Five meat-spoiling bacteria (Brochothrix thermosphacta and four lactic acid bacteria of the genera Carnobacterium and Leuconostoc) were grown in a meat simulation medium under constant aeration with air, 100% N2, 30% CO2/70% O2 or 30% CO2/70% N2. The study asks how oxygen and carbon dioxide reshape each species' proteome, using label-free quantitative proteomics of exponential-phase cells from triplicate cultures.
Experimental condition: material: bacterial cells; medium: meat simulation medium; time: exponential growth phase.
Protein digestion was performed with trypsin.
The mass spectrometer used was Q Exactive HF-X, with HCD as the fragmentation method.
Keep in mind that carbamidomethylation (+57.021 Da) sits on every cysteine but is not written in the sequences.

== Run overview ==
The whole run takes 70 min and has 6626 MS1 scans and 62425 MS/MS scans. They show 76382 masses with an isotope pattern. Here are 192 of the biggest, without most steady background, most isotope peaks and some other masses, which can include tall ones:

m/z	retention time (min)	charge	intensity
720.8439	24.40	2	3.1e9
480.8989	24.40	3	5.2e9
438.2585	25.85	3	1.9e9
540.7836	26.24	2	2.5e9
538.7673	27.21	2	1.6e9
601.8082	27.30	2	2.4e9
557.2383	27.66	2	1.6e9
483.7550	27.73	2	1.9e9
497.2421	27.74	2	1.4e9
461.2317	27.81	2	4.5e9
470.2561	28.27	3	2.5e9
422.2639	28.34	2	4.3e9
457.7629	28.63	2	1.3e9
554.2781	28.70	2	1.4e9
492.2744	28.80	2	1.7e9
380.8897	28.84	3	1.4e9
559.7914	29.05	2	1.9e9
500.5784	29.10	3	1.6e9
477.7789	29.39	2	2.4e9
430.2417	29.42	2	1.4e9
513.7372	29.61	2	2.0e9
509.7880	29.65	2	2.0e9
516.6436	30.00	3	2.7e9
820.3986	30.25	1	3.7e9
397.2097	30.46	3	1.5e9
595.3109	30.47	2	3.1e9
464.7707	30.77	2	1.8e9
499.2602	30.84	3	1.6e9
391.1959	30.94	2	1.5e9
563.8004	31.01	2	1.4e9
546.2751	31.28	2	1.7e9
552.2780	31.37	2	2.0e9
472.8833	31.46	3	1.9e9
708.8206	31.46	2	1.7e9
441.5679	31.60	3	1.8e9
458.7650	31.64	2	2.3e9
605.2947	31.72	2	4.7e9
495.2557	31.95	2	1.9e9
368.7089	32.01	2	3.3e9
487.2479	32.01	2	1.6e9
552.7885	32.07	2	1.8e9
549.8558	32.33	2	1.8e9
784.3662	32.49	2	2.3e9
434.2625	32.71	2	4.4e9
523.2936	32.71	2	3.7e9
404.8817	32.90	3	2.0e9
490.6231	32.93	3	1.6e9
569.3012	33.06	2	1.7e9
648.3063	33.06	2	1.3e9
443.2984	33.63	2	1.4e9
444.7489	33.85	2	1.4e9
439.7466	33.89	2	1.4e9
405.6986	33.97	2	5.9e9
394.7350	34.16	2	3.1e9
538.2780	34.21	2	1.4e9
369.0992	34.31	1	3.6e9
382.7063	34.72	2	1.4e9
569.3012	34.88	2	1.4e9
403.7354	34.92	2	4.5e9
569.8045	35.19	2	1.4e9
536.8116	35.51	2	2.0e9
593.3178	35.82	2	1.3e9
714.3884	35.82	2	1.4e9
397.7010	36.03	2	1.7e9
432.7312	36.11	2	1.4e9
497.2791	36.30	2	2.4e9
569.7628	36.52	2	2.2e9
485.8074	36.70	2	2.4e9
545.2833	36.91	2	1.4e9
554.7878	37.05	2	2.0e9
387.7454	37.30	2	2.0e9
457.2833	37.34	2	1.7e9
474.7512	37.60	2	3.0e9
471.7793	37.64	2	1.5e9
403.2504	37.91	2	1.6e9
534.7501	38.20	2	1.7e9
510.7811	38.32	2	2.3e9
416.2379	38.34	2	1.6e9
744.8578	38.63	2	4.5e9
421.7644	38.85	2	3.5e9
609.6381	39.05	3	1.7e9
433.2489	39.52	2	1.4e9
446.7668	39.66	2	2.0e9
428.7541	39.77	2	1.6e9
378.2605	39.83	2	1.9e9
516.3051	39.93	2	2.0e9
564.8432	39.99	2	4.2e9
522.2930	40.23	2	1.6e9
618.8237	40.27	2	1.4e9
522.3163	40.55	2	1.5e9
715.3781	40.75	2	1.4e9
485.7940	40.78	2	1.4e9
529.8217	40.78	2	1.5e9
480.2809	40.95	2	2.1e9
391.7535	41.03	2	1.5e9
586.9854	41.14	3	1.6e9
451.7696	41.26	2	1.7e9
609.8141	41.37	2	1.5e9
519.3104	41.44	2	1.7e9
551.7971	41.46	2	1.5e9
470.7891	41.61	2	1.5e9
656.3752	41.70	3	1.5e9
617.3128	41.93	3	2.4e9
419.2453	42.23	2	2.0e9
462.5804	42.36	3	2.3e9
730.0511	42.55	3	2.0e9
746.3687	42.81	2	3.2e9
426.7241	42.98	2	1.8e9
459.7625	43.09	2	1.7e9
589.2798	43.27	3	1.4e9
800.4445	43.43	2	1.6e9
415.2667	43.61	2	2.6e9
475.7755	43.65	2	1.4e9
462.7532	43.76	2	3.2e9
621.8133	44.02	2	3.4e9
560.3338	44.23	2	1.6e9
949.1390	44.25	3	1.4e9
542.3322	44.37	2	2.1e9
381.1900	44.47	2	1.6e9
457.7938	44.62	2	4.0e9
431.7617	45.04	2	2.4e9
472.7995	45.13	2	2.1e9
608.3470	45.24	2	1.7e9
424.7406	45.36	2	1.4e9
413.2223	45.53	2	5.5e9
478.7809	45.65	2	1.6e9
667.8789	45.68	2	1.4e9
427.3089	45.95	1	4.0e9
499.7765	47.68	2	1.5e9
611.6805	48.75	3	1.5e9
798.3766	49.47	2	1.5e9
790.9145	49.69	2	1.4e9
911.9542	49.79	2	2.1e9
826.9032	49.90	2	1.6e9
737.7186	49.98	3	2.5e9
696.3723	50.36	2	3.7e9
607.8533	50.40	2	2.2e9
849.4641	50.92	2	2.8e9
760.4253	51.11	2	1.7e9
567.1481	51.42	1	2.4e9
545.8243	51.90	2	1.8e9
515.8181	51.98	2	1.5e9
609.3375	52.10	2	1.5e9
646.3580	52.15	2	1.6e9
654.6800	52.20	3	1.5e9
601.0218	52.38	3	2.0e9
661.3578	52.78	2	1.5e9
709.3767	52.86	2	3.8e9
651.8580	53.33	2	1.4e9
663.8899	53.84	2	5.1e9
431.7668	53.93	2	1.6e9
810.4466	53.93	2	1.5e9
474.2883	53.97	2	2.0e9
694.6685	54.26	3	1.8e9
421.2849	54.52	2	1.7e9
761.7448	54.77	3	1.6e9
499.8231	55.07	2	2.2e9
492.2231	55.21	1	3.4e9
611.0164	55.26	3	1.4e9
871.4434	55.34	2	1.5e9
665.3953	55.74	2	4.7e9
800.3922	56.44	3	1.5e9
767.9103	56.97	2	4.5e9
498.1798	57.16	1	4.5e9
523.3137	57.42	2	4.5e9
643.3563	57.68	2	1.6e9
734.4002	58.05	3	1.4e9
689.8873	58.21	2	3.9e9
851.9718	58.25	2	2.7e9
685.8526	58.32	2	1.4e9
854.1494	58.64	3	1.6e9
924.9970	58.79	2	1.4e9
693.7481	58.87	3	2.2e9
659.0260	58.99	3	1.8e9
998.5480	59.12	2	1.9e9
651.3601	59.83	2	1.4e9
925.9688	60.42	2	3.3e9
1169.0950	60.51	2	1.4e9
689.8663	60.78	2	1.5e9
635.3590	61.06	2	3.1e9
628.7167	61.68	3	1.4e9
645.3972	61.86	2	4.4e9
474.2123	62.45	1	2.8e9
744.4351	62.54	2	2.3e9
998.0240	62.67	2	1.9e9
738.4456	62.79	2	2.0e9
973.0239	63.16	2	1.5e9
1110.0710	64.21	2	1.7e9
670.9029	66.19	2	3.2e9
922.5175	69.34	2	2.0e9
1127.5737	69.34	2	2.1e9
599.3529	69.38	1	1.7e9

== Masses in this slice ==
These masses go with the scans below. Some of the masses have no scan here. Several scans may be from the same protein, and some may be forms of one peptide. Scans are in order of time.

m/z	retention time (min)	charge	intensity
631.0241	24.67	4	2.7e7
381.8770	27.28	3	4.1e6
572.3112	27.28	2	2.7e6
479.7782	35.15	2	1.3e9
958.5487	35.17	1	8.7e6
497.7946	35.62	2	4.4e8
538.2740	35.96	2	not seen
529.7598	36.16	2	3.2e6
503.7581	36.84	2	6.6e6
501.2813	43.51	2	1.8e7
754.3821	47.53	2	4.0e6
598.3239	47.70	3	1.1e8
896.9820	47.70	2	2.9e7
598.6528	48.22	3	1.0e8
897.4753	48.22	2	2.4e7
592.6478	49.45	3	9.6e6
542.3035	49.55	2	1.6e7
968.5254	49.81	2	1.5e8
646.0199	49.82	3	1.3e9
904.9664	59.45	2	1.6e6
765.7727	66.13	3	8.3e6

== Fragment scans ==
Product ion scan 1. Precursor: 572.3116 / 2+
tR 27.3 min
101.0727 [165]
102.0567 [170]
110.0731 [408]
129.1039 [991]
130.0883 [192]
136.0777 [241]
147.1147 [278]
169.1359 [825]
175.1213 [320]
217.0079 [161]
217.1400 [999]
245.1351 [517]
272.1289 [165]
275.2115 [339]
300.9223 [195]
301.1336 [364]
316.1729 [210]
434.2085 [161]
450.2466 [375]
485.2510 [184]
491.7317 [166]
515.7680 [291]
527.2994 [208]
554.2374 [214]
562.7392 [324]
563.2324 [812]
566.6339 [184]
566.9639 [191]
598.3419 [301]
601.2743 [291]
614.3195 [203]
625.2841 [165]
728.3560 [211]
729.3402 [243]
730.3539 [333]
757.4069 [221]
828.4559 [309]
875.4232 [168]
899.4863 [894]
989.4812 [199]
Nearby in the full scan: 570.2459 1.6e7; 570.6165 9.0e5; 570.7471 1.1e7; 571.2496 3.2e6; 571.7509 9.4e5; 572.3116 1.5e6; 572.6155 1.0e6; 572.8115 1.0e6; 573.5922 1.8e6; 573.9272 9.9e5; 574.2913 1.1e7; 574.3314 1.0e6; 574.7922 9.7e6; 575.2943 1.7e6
Candidate: LMAAMVHDKK
Est. probability: 99%
Protein: 3-dehydroquinate synthase (aroB, A0AAW9K1I0)
Assignments:
147.1147: y1
275.2115: y2
527.2994: y4
757.4069: y6
828.4559: y7
899.4863: y8
450.2466: y8^2+
515.7680: y9^2+
245.1351: b2
316.1729: b3
129.1039: y1-H2O
130.0883: y1-NH3
217.1400: a2
110.0731: immonium H

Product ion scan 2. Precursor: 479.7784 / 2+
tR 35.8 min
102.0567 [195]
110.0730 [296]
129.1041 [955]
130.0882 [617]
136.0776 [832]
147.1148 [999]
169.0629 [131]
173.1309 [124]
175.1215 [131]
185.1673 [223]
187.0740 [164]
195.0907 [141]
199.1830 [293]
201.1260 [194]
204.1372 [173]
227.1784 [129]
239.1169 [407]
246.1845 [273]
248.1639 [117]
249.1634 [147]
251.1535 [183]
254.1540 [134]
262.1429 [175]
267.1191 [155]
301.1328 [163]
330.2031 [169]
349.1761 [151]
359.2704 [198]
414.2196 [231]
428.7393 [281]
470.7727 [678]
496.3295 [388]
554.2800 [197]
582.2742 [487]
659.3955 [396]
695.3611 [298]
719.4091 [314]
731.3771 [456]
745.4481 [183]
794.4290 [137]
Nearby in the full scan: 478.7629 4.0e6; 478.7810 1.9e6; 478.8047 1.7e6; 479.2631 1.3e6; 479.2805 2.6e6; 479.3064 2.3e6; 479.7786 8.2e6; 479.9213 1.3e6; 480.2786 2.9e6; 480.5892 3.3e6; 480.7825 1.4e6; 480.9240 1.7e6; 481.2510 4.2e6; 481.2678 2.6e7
Candidate: EGIYHIVK
Est. probability: 99%
Protein: Small ribosomal subunit protein bS6 (rpsF, A0AAW9K7K6)
Assignments:
147.1148: y1
246.1845: y2
359.2704: y3
496.3295: y4
659.3955: y5
330.2031: y5^2+
187.0740: b2
129.1041: y1-H2O
130.0882: y1-NH3
169.0629: b2-H2O
582.2742: b5-H2O
695.3611: b6-H2O
794.4290: b7-H2O
102.0567: a1
470.7727: precursor-H2O^2+
251.1535: internal HI
301.1328: internal YH
414.2196: internal IYH
110.0730: immonium H
136.0776: immonium Y

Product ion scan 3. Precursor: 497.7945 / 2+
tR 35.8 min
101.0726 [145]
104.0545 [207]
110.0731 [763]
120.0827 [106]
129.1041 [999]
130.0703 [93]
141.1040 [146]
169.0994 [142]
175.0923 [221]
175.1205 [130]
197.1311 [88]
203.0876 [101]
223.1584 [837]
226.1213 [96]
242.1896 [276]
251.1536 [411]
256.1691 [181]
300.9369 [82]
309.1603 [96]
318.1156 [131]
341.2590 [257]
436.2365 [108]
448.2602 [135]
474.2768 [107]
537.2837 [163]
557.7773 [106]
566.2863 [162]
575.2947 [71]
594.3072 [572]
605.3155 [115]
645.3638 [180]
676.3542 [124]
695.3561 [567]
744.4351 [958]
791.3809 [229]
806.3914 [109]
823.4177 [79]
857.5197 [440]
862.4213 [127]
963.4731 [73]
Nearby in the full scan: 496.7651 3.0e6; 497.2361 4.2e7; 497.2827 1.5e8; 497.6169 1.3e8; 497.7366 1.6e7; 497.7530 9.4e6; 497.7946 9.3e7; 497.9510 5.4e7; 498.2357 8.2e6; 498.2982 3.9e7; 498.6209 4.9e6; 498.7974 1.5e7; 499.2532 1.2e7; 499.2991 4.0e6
Candidate: HIVIREEV
Est. probability: 90%
Protein: Small ribosomal subunit protein bS6 (rpsF, A0AAW9K7K6)
Assignments:
645.3638: y5
744.4351: y6
857.5197: y7
251.1536: b2
223.1584: a2
110.0731: immonium H

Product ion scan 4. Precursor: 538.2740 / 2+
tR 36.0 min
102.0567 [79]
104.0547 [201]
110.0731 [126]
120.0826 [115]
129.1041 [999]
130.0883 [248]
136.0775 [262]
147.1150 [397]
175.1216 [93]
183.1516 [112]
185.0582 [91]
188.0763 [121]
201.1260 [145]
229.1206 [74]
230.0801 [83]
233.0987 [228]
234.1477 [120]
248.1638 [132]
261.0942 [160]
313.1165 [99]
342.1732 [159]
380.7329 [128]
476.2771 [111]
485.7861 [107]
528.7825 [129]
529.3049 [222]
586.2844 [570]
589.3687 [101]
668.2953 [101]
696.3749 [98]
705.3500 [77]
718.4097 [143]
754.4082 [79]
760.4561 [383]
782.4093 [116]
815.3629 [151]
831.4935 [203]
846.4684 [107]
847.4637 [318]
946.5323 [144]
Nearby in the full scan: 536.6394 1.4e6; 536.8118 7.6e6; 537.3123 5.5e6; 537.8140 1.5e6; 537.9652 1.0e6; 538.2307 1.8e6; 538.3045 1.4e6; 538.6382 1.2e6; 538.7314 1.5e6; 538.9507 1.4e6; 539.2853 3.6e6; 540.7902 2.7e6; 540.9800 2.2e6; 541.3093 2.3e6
Candidate: DNGAEIIESK
Est. probability: 99%
Protein: Small ribosomal subunit protein bS6 (rpsF, A0AAW9K7K6)
Assignments:
147.1150: y1
234.1477: y2
476.2771: y4
589.3687: y5
718.4097: y6
846.4684: y8
230.0801: b2
129.1041: y1-H2O
130.0883: y1-NH3
102.0567: immonium E

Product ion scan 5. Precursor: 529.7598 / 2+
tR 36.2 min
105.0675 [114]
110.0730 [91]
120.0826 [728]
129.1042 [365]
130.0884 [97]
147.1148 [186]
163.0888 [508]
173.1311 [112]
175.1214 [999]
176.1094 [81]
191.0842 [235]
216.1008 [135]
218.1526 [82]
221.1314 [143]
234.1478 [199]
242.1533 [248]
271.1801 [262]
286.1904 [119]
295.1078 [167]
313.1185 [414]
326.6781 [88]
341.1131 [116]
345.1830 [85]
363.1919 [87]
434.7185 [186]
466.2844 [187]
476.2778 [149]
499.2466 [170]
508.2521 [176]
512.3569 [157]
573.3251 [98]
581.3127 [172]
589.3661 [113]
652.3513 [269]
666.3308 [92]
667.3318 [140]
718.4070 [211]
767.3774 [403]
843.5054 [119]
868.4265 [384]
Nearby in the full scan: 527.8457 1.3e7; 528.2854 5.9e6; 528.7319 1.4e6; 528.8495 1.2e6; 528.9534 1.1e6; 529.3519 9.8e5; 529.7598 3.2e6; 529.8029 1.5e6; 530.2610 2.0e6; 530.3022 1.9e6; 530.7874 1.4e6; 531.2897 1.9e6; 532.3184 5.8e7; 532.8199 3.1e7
Candidate: DN[Ammonia-loss]GAEIIESK
Est. probability: 35%
Protein: Small ribosomal subunit protein bS6 (rpsF, A0AAW9K7K6), if the peptide is right
Assignments:
147.1148: y1
234.1478: y2
363.1919: y3
476.2778: y4
589.3661: y5
718.4070: y6
341.1131: b4
129.1042: y1-H2O
130.0884: y1-NH3
345.1830: y3-H2O
313.1185: a4

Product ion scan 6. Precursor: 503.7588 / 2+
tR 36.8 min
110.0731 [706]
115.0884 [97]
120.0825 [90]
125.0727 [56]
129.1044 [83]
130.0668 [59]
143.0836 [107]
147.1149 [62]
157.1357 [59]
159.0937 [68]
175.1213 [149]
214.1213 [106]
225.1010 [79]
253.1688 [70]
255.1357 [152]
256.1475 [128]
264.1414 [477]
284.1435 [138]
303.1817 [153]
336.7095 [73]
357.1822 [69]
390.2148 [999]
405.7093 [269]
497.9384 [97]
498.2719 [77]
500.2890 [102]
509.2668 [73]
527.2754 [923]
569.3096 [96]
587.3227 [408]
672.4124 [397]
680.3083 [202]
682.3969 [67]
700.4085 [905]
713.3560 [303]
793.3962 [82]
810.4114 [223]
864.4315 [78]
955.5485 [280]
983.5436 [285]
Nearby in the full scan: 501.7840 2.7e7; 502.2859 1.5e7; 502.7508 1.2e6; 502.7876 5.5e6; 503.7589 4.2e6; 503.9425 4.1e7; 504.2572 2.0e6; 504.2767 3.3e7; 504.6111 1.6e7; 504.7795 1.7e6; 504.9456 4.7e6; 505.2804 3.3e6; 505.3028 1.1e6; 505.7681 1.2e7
Candidate: AAAINEFDR
Est. probability: 75%
Protein: Small ribosomal subunit protein bS6 (rpsF, A0AAW9K7K6), if the peptide is right
Assignments:
175.1213: y1
680.3083: y5
793.3962: y6
864.4315: y7
143.0836: b2
214.1213: b3
125.0727: b2-H2O
115.0884: a2
120.0825: immonium F

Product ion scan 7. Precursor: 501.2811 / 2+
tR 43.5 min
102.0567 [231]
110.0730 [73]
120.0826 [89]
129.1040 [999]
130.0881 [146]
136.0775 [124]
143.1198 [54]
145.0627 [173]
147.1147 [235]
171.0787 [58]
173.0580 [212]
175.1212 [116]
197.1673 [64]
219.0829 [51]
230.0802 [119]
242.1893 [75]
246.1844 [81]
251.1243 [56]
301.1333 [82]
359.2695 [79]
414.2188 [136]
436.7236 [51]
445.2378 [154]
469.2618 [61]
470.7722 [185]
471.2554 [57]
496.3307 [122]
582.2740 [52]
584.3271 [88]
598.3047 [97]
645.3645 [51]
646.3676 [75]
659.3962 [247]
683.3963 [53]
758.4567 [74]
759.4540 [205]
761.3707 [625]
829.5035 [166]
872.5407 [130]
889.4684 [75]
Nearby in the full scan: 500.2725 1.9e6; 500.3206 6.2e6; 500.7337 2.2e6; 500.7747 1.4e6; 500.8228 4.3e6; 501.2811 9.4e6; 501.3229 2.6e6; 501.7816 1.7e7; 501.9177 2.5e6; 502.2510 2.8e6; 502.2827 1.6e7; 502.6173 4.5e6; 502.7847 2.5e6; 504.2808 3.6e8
Against scan 2, the neutral mass is about 43.01 Da heavier. The peaks in common include that scan's y1, y2, y3, y4 and y5. Moved by the same mass: that scan's b2 to 230.0802.
Candidate: [Carbamyl]-EGIYHIVK
Est. probability: 90%
Protein: Small ribosomal subunit protein bS6 (rpsF, A0AAW9K7K6)
Assignments:
147.1147: y1
246.1844: y2
359.2695: y3
496.3307: y4
659.3962: y5
829.5035: y7
173.0580: b1
230.0802: b2
129.1040: y1-H2O
130.0881: y1-NH3
145.0627: a1
414.2188: internal IYH
102.0567: immonium E
110.0730: immonium H
136.0775: immonium Y

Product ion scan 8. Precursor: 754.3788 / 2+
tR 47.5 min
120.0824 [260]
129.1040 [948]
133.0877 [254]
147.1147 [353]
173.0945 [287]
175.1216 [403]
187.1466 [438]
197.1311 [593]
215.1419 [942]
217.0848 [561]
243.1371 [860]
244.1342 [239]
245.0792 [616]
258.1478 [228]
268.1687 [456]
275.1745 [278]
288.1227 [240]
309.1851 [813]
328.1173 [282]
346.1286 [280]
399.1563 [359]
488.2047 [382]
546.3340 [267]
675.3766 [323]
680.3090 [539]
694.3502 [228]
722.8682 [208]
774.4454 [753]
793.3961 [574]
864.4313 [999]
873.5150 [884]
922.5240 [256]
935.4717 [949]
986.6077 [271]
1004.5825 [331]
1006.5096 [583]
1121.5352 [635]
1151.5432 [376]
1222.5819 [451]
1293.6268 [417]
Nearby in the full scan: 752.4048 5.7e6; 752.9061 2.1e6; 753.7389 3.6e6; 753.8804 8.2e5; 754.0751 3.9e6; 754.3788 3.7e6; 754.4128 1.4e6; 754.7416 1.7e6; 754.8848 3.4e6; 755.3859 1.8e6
Candidate: LTATDAAAINEFDR
Est. probability: 90%
Protein: Small ribosomal subunit protein bS6 (rpsF, A0AAW9K7K6)
Assignments:
175.1216: y1
680.3090: y5
793.3961: y6
864.4313: y7
935.4717: y8
1006.5096: y9
1121.5352: y10
1222.5819: y11
1293.6268: y12
215.1419: b2
197.1311: b2-H2O
268.1687: b3-H2O
187.1466: a2
173.0945: internal TA
217.0848: internal TD
288.1227: internal ATD
120.0824: immonium F

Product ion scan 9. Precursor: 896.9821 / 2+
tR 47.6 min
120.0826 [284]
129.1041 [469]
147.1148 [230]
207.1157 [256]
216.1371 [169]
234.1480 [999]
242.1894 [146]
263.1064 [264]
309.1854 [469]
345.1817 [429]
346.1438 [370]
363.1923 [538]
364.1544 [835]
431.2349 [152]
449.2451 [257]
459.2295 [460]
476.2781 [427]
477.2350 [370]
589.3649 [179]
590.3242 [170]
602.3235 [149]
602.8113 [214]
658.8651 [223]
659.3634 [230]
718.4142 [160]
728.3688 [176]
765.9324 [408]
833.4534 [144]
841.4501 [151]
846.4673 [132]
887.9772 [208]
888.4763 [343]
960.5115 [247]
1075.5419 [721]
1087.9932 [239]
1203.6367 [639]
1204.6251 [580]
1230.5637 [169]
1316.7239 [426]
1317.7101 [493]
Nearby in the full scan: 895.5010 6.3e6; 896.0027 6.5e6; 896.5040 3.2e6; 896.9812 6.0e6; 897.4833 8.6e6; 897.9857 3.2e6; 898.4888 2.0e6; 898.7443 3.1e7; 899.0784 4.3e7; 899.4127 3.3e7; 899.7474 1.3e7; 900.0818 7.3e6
Against scan 4, the neutral mass is about 717.42 Da heavier. Recurring here: scan 4's y1, y2, y4, y5 and y8.
Candidate: FDTILKDNGAEIIESK
Est. probability: 99%
Protein: Small ribosomal subunit protein bS6 (rpsF, A0AAW9K7K6)
Assignments:
147.1148: y1
234.1480: y2
363.1923: y3
476.2781: y4
589.3649: y5
846.4673: y8
960.5115: y9
1203.6367: y11
602.3235: y11^2+
1316.7239: y12
658.8651: y12^2+
765.9324: y14^2+
263.1064: b2
364.1544: b3
590.3242: b5
833.4534: b7
129.1041: y1-H2O
216.1371: y2-H2O
345.1817: y3-H2O
346.1438: b3-H2O
459.2295: b4-H2O
887.9772: precursor-H2O^2+
888.4763: precursor-NH3^2+
242.1894: internal LK
120.0826: immonium F
659.3634: y12^2+ isotope

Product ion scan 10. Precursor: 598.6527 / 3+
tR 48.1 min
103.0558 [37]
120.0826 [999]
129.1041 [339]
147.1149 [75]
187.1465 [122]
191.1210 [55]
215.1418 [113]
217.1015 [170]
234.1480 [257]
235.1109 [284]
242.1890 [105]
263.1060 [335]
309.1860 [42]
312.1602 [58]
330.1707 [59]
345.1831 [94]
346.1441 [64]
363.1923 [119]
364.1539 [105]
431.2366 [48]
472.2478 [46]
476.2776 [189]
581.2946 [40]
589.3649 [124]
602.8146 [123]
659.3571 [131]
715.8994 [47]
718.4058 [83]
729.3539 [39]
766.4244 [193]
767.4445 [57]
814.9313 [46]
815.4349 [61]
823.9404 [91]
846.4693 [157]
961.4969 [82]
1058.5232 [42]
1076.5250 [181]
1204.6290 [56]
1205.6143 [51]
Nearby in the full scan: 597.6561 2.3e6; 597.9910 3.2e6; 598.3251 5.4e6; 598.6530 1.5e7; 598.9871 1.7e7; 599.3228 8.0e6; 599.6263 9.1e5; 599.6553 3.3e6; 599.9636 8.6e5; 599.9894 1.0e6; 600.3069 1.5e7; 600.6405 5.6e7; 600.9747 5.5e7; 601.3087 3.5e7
Compared with scan 9, this peptide measures about 0.99 Da heavier. Shared peaks include that scan's b2, b3, y1, y2, y3, y4, y5 and y8. Moved by the same mass, divided by the ion's charge: scan 9's y9 to 961.4969, y11 to 1204.6290, y11^2+ to 602.8146, y12^2+ to 659.3571, y14^2+ to 766.4244.
Candidate: FDTILKDN[Deamidated]GAEIIESK
Est. probability: 99%
Protein: Small ribosomal subunit protein bS6 (rpsF, A0AAW9K7K6)
Assignments:
147.1149: y1
234.1480: y2
363.1923: y3
476.2776: y4
589.3649: y5
718.4058: y6
846.4693: y8
961.4969: y9
1204.6290: y11
602.8146: y11^2+
659.3571: y12^2+
715.8994: y13^2+
766.4244: y14^2+
823.9404: y15^2+
263.1060: b2
364.1539: b3
129.1041: y1-H2O
345.1831: y3-H2O
472.2478: y9-H2O^2+
814.9313: y15-H2O^2+
346.1441: b3-H2O
815.4349: b7-H2O
1058.5232: b10-H2O
235.1109: a2
187.1465: internal TI-CO
215.1418: internal TI
242.1890: internal LK
312.1602: internal DTI-H2O
330.1707: internal DTI
120.0826: immonium F

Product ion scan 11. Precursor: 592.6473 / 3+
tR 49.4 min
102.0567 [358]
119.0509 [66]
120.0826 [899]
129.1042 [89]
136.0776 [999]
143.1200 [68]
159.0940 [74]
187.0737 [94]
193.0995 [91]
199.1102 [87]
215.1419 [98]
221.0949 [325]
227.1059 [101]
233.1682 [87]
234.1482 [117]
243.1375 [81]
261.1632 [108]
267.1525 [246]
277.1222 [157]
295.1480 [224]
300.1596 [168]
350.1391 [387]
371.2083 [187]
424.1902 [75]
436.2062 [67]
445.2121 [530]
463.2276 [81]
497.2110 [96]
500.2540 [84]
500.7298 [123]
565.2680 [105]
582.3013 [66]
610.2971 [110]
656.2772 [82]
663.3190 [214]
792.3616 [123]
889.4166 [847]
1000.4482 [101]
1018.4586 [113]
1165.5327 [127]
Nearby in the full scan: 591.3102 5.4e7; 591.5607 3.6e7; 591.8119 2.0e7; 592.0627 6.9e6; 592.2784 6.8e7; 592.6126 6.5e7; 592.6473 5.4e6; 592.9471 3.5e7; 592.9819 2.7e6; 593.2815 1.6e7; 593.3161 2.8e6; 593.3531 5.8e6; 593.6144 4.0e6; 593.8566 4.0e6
Candidate: none found

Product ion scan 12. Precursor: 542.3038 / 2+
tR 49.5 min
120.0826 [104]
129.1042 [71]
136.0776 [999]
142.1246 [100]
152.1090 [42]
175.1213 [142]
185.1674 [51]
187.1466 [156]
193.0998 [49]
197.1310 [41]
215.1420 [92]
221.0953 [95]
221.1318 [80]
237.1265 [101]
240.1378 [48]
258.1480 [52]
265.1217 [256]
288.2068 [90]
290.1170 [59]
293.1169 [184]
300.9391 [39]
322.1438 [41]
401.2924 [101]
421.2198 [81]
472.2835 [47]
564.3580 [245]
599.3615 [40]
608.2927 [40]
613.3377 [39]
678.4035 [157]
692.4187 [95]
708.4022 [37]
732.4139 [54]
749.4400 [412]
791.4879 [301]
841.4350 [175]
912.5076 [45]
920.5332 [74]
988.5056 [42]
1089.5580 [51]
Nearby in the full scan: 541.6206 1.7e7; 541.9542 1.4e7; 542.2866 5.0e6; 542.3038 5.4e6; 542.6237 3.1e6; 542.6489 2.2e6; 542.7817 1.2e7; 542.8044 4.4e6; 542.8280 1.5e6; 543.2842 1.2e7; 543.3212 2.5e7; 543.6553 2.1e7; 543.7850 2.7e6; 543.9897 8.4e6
Candidate: YEINYIIR
Est. probability: 99%
Protein: Small ribosomal subunit protein bS6 (rpsF, A0AAW9K7K6)
Assignments:
175.1213: y1
288.2068: y2
401.2924: y3
564.3580: y4
678.4035: y5
791.4879: y6
920.5332: y7
293.1169: b2
265.1217: a2
136.0776: immonium Y

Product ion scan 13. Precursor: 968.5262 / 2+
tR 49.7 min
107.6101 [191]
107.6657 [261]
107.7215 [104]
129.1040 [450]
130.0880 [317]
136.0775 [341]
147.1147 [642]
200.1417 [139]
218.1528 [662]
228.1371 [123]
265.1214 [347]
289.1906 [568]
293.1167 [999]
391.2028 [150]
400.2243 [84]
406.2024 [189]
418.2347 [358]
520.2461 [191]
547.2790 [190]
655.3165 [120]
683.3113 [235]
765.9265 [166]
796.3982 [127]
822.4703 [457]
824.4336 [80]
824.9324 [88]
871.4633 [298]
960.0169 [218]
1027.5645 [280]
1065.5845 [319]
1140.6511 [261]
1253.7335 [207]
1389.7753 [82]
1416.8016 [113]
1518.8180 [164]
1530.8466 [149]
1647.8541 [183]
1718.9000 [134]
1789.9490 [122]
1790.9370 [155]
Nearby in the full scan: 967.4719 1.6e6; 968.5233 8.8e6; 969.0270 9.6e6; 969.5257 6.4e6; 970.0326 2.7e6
Compared with scan 12, this peptide measures about 852.44 Da heavier. Recurring here: scan 12's b2. Moved by the same mass: that scan's y1 to 1027.5645 (y9 here), y2 to 1140.6511 (y10 here), y3 to 1253.7335 (y11 here), y4 to 1416.8016 (y12 here), y5 to 1530.8466 (y13 here).
Candidate: YEINYIIRPNIEEAAK
Est. probability: 99%
Protein: Small ribosomal subunit protein bS6 (rpsF, A0AAW9K7K6)
Assignments:
147.1147: y1
218.1528: y2
289.1906: y3
418.2347: y4
547.2790: y5
871.4633: y8
1027.5645: y9
1140.6511: y10
1253.7335: y11
1416.8016: y12
1530.8466: y13
765.9265: y13^2+
822.4703: y14^2+
293.1167: b2
406.2024: b3
520.2461: b4
683.3113: b5
796.3982: b6
1065.5845: b8
1389.7753: b11
1518.8180: b12
1647.8541: b13
824.4336: b13^2+
1718.9000: b14
1789.9490: b15
129.1040: y1-H2O
130.0880: y1-NH3
200.1417: y2-H2O
400.2243: y4-H2O
265.1214: a2
655.3165: a5
960.0169: precursor-NH3^2+
228.1371: internal IN
391.2028: internal INY
136.0775: immonium Y
824.9324: b13^2+ isotope
1790.9370: b15 isotope

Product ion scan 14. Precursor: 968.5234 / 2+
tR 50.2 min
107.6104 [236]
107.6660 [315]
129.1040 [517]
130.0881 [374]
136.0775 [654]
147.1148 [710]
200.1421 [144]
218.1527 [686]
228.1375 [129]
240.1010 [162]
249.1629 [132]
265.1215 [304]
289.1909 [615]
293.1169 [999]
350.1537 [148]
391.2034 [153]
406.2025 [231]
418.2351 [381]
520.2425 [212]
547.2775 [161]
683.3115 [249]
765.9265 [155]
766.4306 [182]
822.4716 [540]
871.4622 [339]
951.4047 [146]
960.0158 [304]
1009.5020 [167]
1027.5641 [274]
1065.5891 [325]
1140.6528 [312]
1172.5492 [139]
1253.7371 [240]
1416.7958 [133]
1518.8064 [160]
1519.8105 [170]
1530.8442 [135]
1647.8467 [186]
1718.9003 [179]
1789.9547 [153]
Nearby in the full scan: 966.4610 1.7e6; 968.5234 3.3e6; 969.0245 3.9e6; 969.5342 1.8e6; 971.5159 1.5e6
Same precursor as scan 13 and at about the same time. The peaks in common include scan 13's y8, y9, y10, y11, y12, y13, y13^2+ and y14^2+.
Candidate: YEINYIIRPNIEEAAK
Est. probability: 99%
Protein: Small ribosomal subunit protein bS6 (rpsF, A0AAW9K7K6)
Assignments:
147.1148: y1
218.1527: y2
289.1909: y3
418.2351: y4
547.2775: y5
871.4622: y8
1027.5641: y9
1140.6528: y10
1253.7371: y11
1416.7958: y12
1530.8442: y13
765.9265: y13^2+
822.4716: y14^2+
293.1169: b2
406.2025: b3
520.2425: b4
683.3115: b5
1065.5891: b8
1518.8064: b12
1647.8467: b13
1718.9003: b14
129.1040: y1-H2O
130.0881: y1-NH3
200.1421: y2-H2O
265.1215: a2
960.0158: precursor-NH3^2+
228.1375: internal IN
391.2034: internal INY
136.0775: immonium Y
766.4306: y13^2+ isotope
1519.8105: b12 isotope

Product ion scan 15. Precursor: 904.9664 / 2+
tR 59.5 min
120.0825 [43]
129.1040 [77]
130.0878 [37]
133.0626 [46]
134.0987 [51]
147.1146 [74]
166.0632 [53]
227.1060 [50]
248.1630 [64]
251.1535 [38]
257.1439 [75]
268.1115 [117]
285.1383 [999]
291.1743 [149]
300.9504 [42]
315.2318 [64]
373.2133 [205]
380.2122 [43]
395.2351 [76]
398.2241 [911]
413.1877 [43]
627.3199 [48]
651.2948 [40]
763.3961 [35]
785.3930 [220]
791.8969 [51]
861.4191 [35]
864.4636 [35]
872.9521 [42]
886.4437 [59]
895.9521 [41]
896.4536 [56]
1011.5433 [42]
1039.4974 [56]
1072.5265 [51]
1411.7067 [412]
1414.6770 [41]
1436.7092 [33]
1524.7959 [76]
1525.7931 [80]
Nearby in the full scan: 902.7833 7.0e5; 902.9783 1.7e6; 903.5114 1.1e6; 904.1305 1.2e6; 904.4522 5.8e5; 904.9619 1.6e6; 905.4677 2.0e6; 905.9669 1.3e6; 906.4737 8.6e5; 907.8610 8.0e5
Candidate: FHLPIEWTPWEPEK
Est. probability: 99%
Protein: 3-dehydroquinate synthase (aroB, A0AAW9K1I0)
Assignments:
147.1146: y1
373.2133: y3
785.3930: y6
886.4437: y7
1072.5265: y8
1411.7067: y11
1524.7959: y12
285.1383: b2
398.2241: b3
1436.7092: b11
129.1040: y1-H2O
130.0878: y1-NH3
380.2122: b3-H2O
257.1439: a2
895.9521: precursor-H2O^2+
896.4536: precursor-NH3^2+
227.1060: internal EP
251.1535: internal HL
413.1877: internal PWE
627.3199: internal PIEWT
120.0825: immonium F
1525.7931: y12 isotope

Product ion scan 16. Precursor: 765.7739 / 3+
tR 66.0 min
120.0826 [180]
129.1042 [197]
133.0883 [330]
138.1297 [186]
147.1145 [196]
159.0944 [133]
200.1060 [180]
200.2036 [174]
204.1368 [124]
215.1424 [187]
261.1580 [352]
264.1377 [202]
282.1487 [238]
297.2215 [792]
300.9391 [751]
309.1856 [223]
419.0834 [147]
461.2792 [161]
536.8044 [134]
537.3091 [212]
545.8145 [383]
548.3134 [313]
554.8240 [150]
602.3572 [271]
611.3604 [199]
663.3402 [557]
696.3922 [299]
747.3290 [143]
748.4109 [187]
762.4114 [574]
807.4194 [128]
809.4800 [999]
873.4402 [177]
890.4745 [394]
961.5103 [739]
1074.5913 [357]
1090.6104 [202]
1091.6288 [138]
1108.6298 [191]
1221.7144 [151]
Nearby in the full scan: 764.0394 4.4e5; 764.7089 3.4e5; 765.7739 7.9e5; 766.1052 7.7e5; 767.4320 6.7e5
Candidate: GLHFLQIPTTLLAQVDSSIGGK
Est. probability: 99%
Protein: 3-dehydroquinate synthase (aroB, A0AAW9K1I0)
Assignments:
147.1145: y1
204.1368: y2
261.1580: y3
461.2792: y5
548.3134: y6
663.3402: y7
762.4114: y8
890.4745: y9
961.5103: y10
1074.5913: y11
696.3922: b6
809.4800: b7
1108.6298: b10
554.8240: b10^2+
1221.7144: b11
611.3604: b11^2+
129.1042: y1-H2O
873.4402: y9-NH3
1090.6104: b10-H2O
545.8145: b10-H2O^2+
602.3572: b11-H2O^2+
200.1060: internal AQ
215.1424: internal TL
120.0826: immonium F

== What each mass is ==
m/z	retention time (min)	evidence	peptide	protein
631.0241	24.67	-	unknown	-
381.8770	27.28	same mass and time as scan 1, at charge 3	LMAAMVHDKK	aroB
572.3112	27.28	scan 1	LMAAMVHDKK	aroB
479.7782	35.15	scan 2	EGIYHIVK	rpsF
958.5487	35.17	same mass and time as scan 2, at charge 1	EGIYHIVK	rpsF
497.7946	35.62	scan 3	HIVIREEV	rpsF
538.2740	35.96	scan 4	DNGAEIIESK	rpsF
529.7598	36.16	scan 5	DN[Ammonia-loss]GAEIIESK (only a guess)	rpsF, if the peptide is right
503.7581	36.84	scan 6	AAAINEFDR (uncertain)	rpsF, if the peptide is right
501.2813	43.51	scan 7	[Carbamyl]-EGIYHIVK	rpsF
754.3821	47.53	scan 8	LTATDAAAINEFDR	rpsF
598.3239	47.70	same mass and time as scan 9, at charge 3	FDTILKDNGAEIIESK	rpsF
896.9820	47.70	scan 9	FDTILKDNGAEIIESK	rpsF
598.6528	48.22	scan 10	FDTILKDN[Deamidated]GAEIIESK	rpsF
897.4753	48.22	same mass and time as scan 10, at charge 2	FDTILKDN[Deamidated]GAEIIESK	rpsF
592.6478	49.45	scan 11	unknown	-
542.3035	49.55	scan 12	YEINYIIR	rpsF
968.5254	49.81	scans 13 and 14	YEINYIIRPNIEEAAK	rpsF
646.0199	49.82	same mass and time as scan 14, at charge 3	YEINYIIRPNIEEAAK	rpsF
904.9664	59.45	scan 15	FHLPIEWTPWEPEK	aroB
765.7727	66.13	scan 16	GLHFLQIPTTLLAQVDSSIGGK	aroB

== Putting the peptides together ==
- Scans 1, 15 and 16: 3 peptides of 3-dehydroquinate synthase (aroB, A0AAW9K1I0). These scans cover residues 121-142 and 298-321 of its 355 residues.
- Scans 2, 3, 4, 7, 8, 9, 10, 12, 13 and 14: 7 peptides of Small ribosomal subunit protein bS6 (rpsF, A0AAW9K7K6). These scans cover residues 7-22, 29-44, 60-81 and 92-99 of its 99 residues. Scans 5 and 6 may belong here too.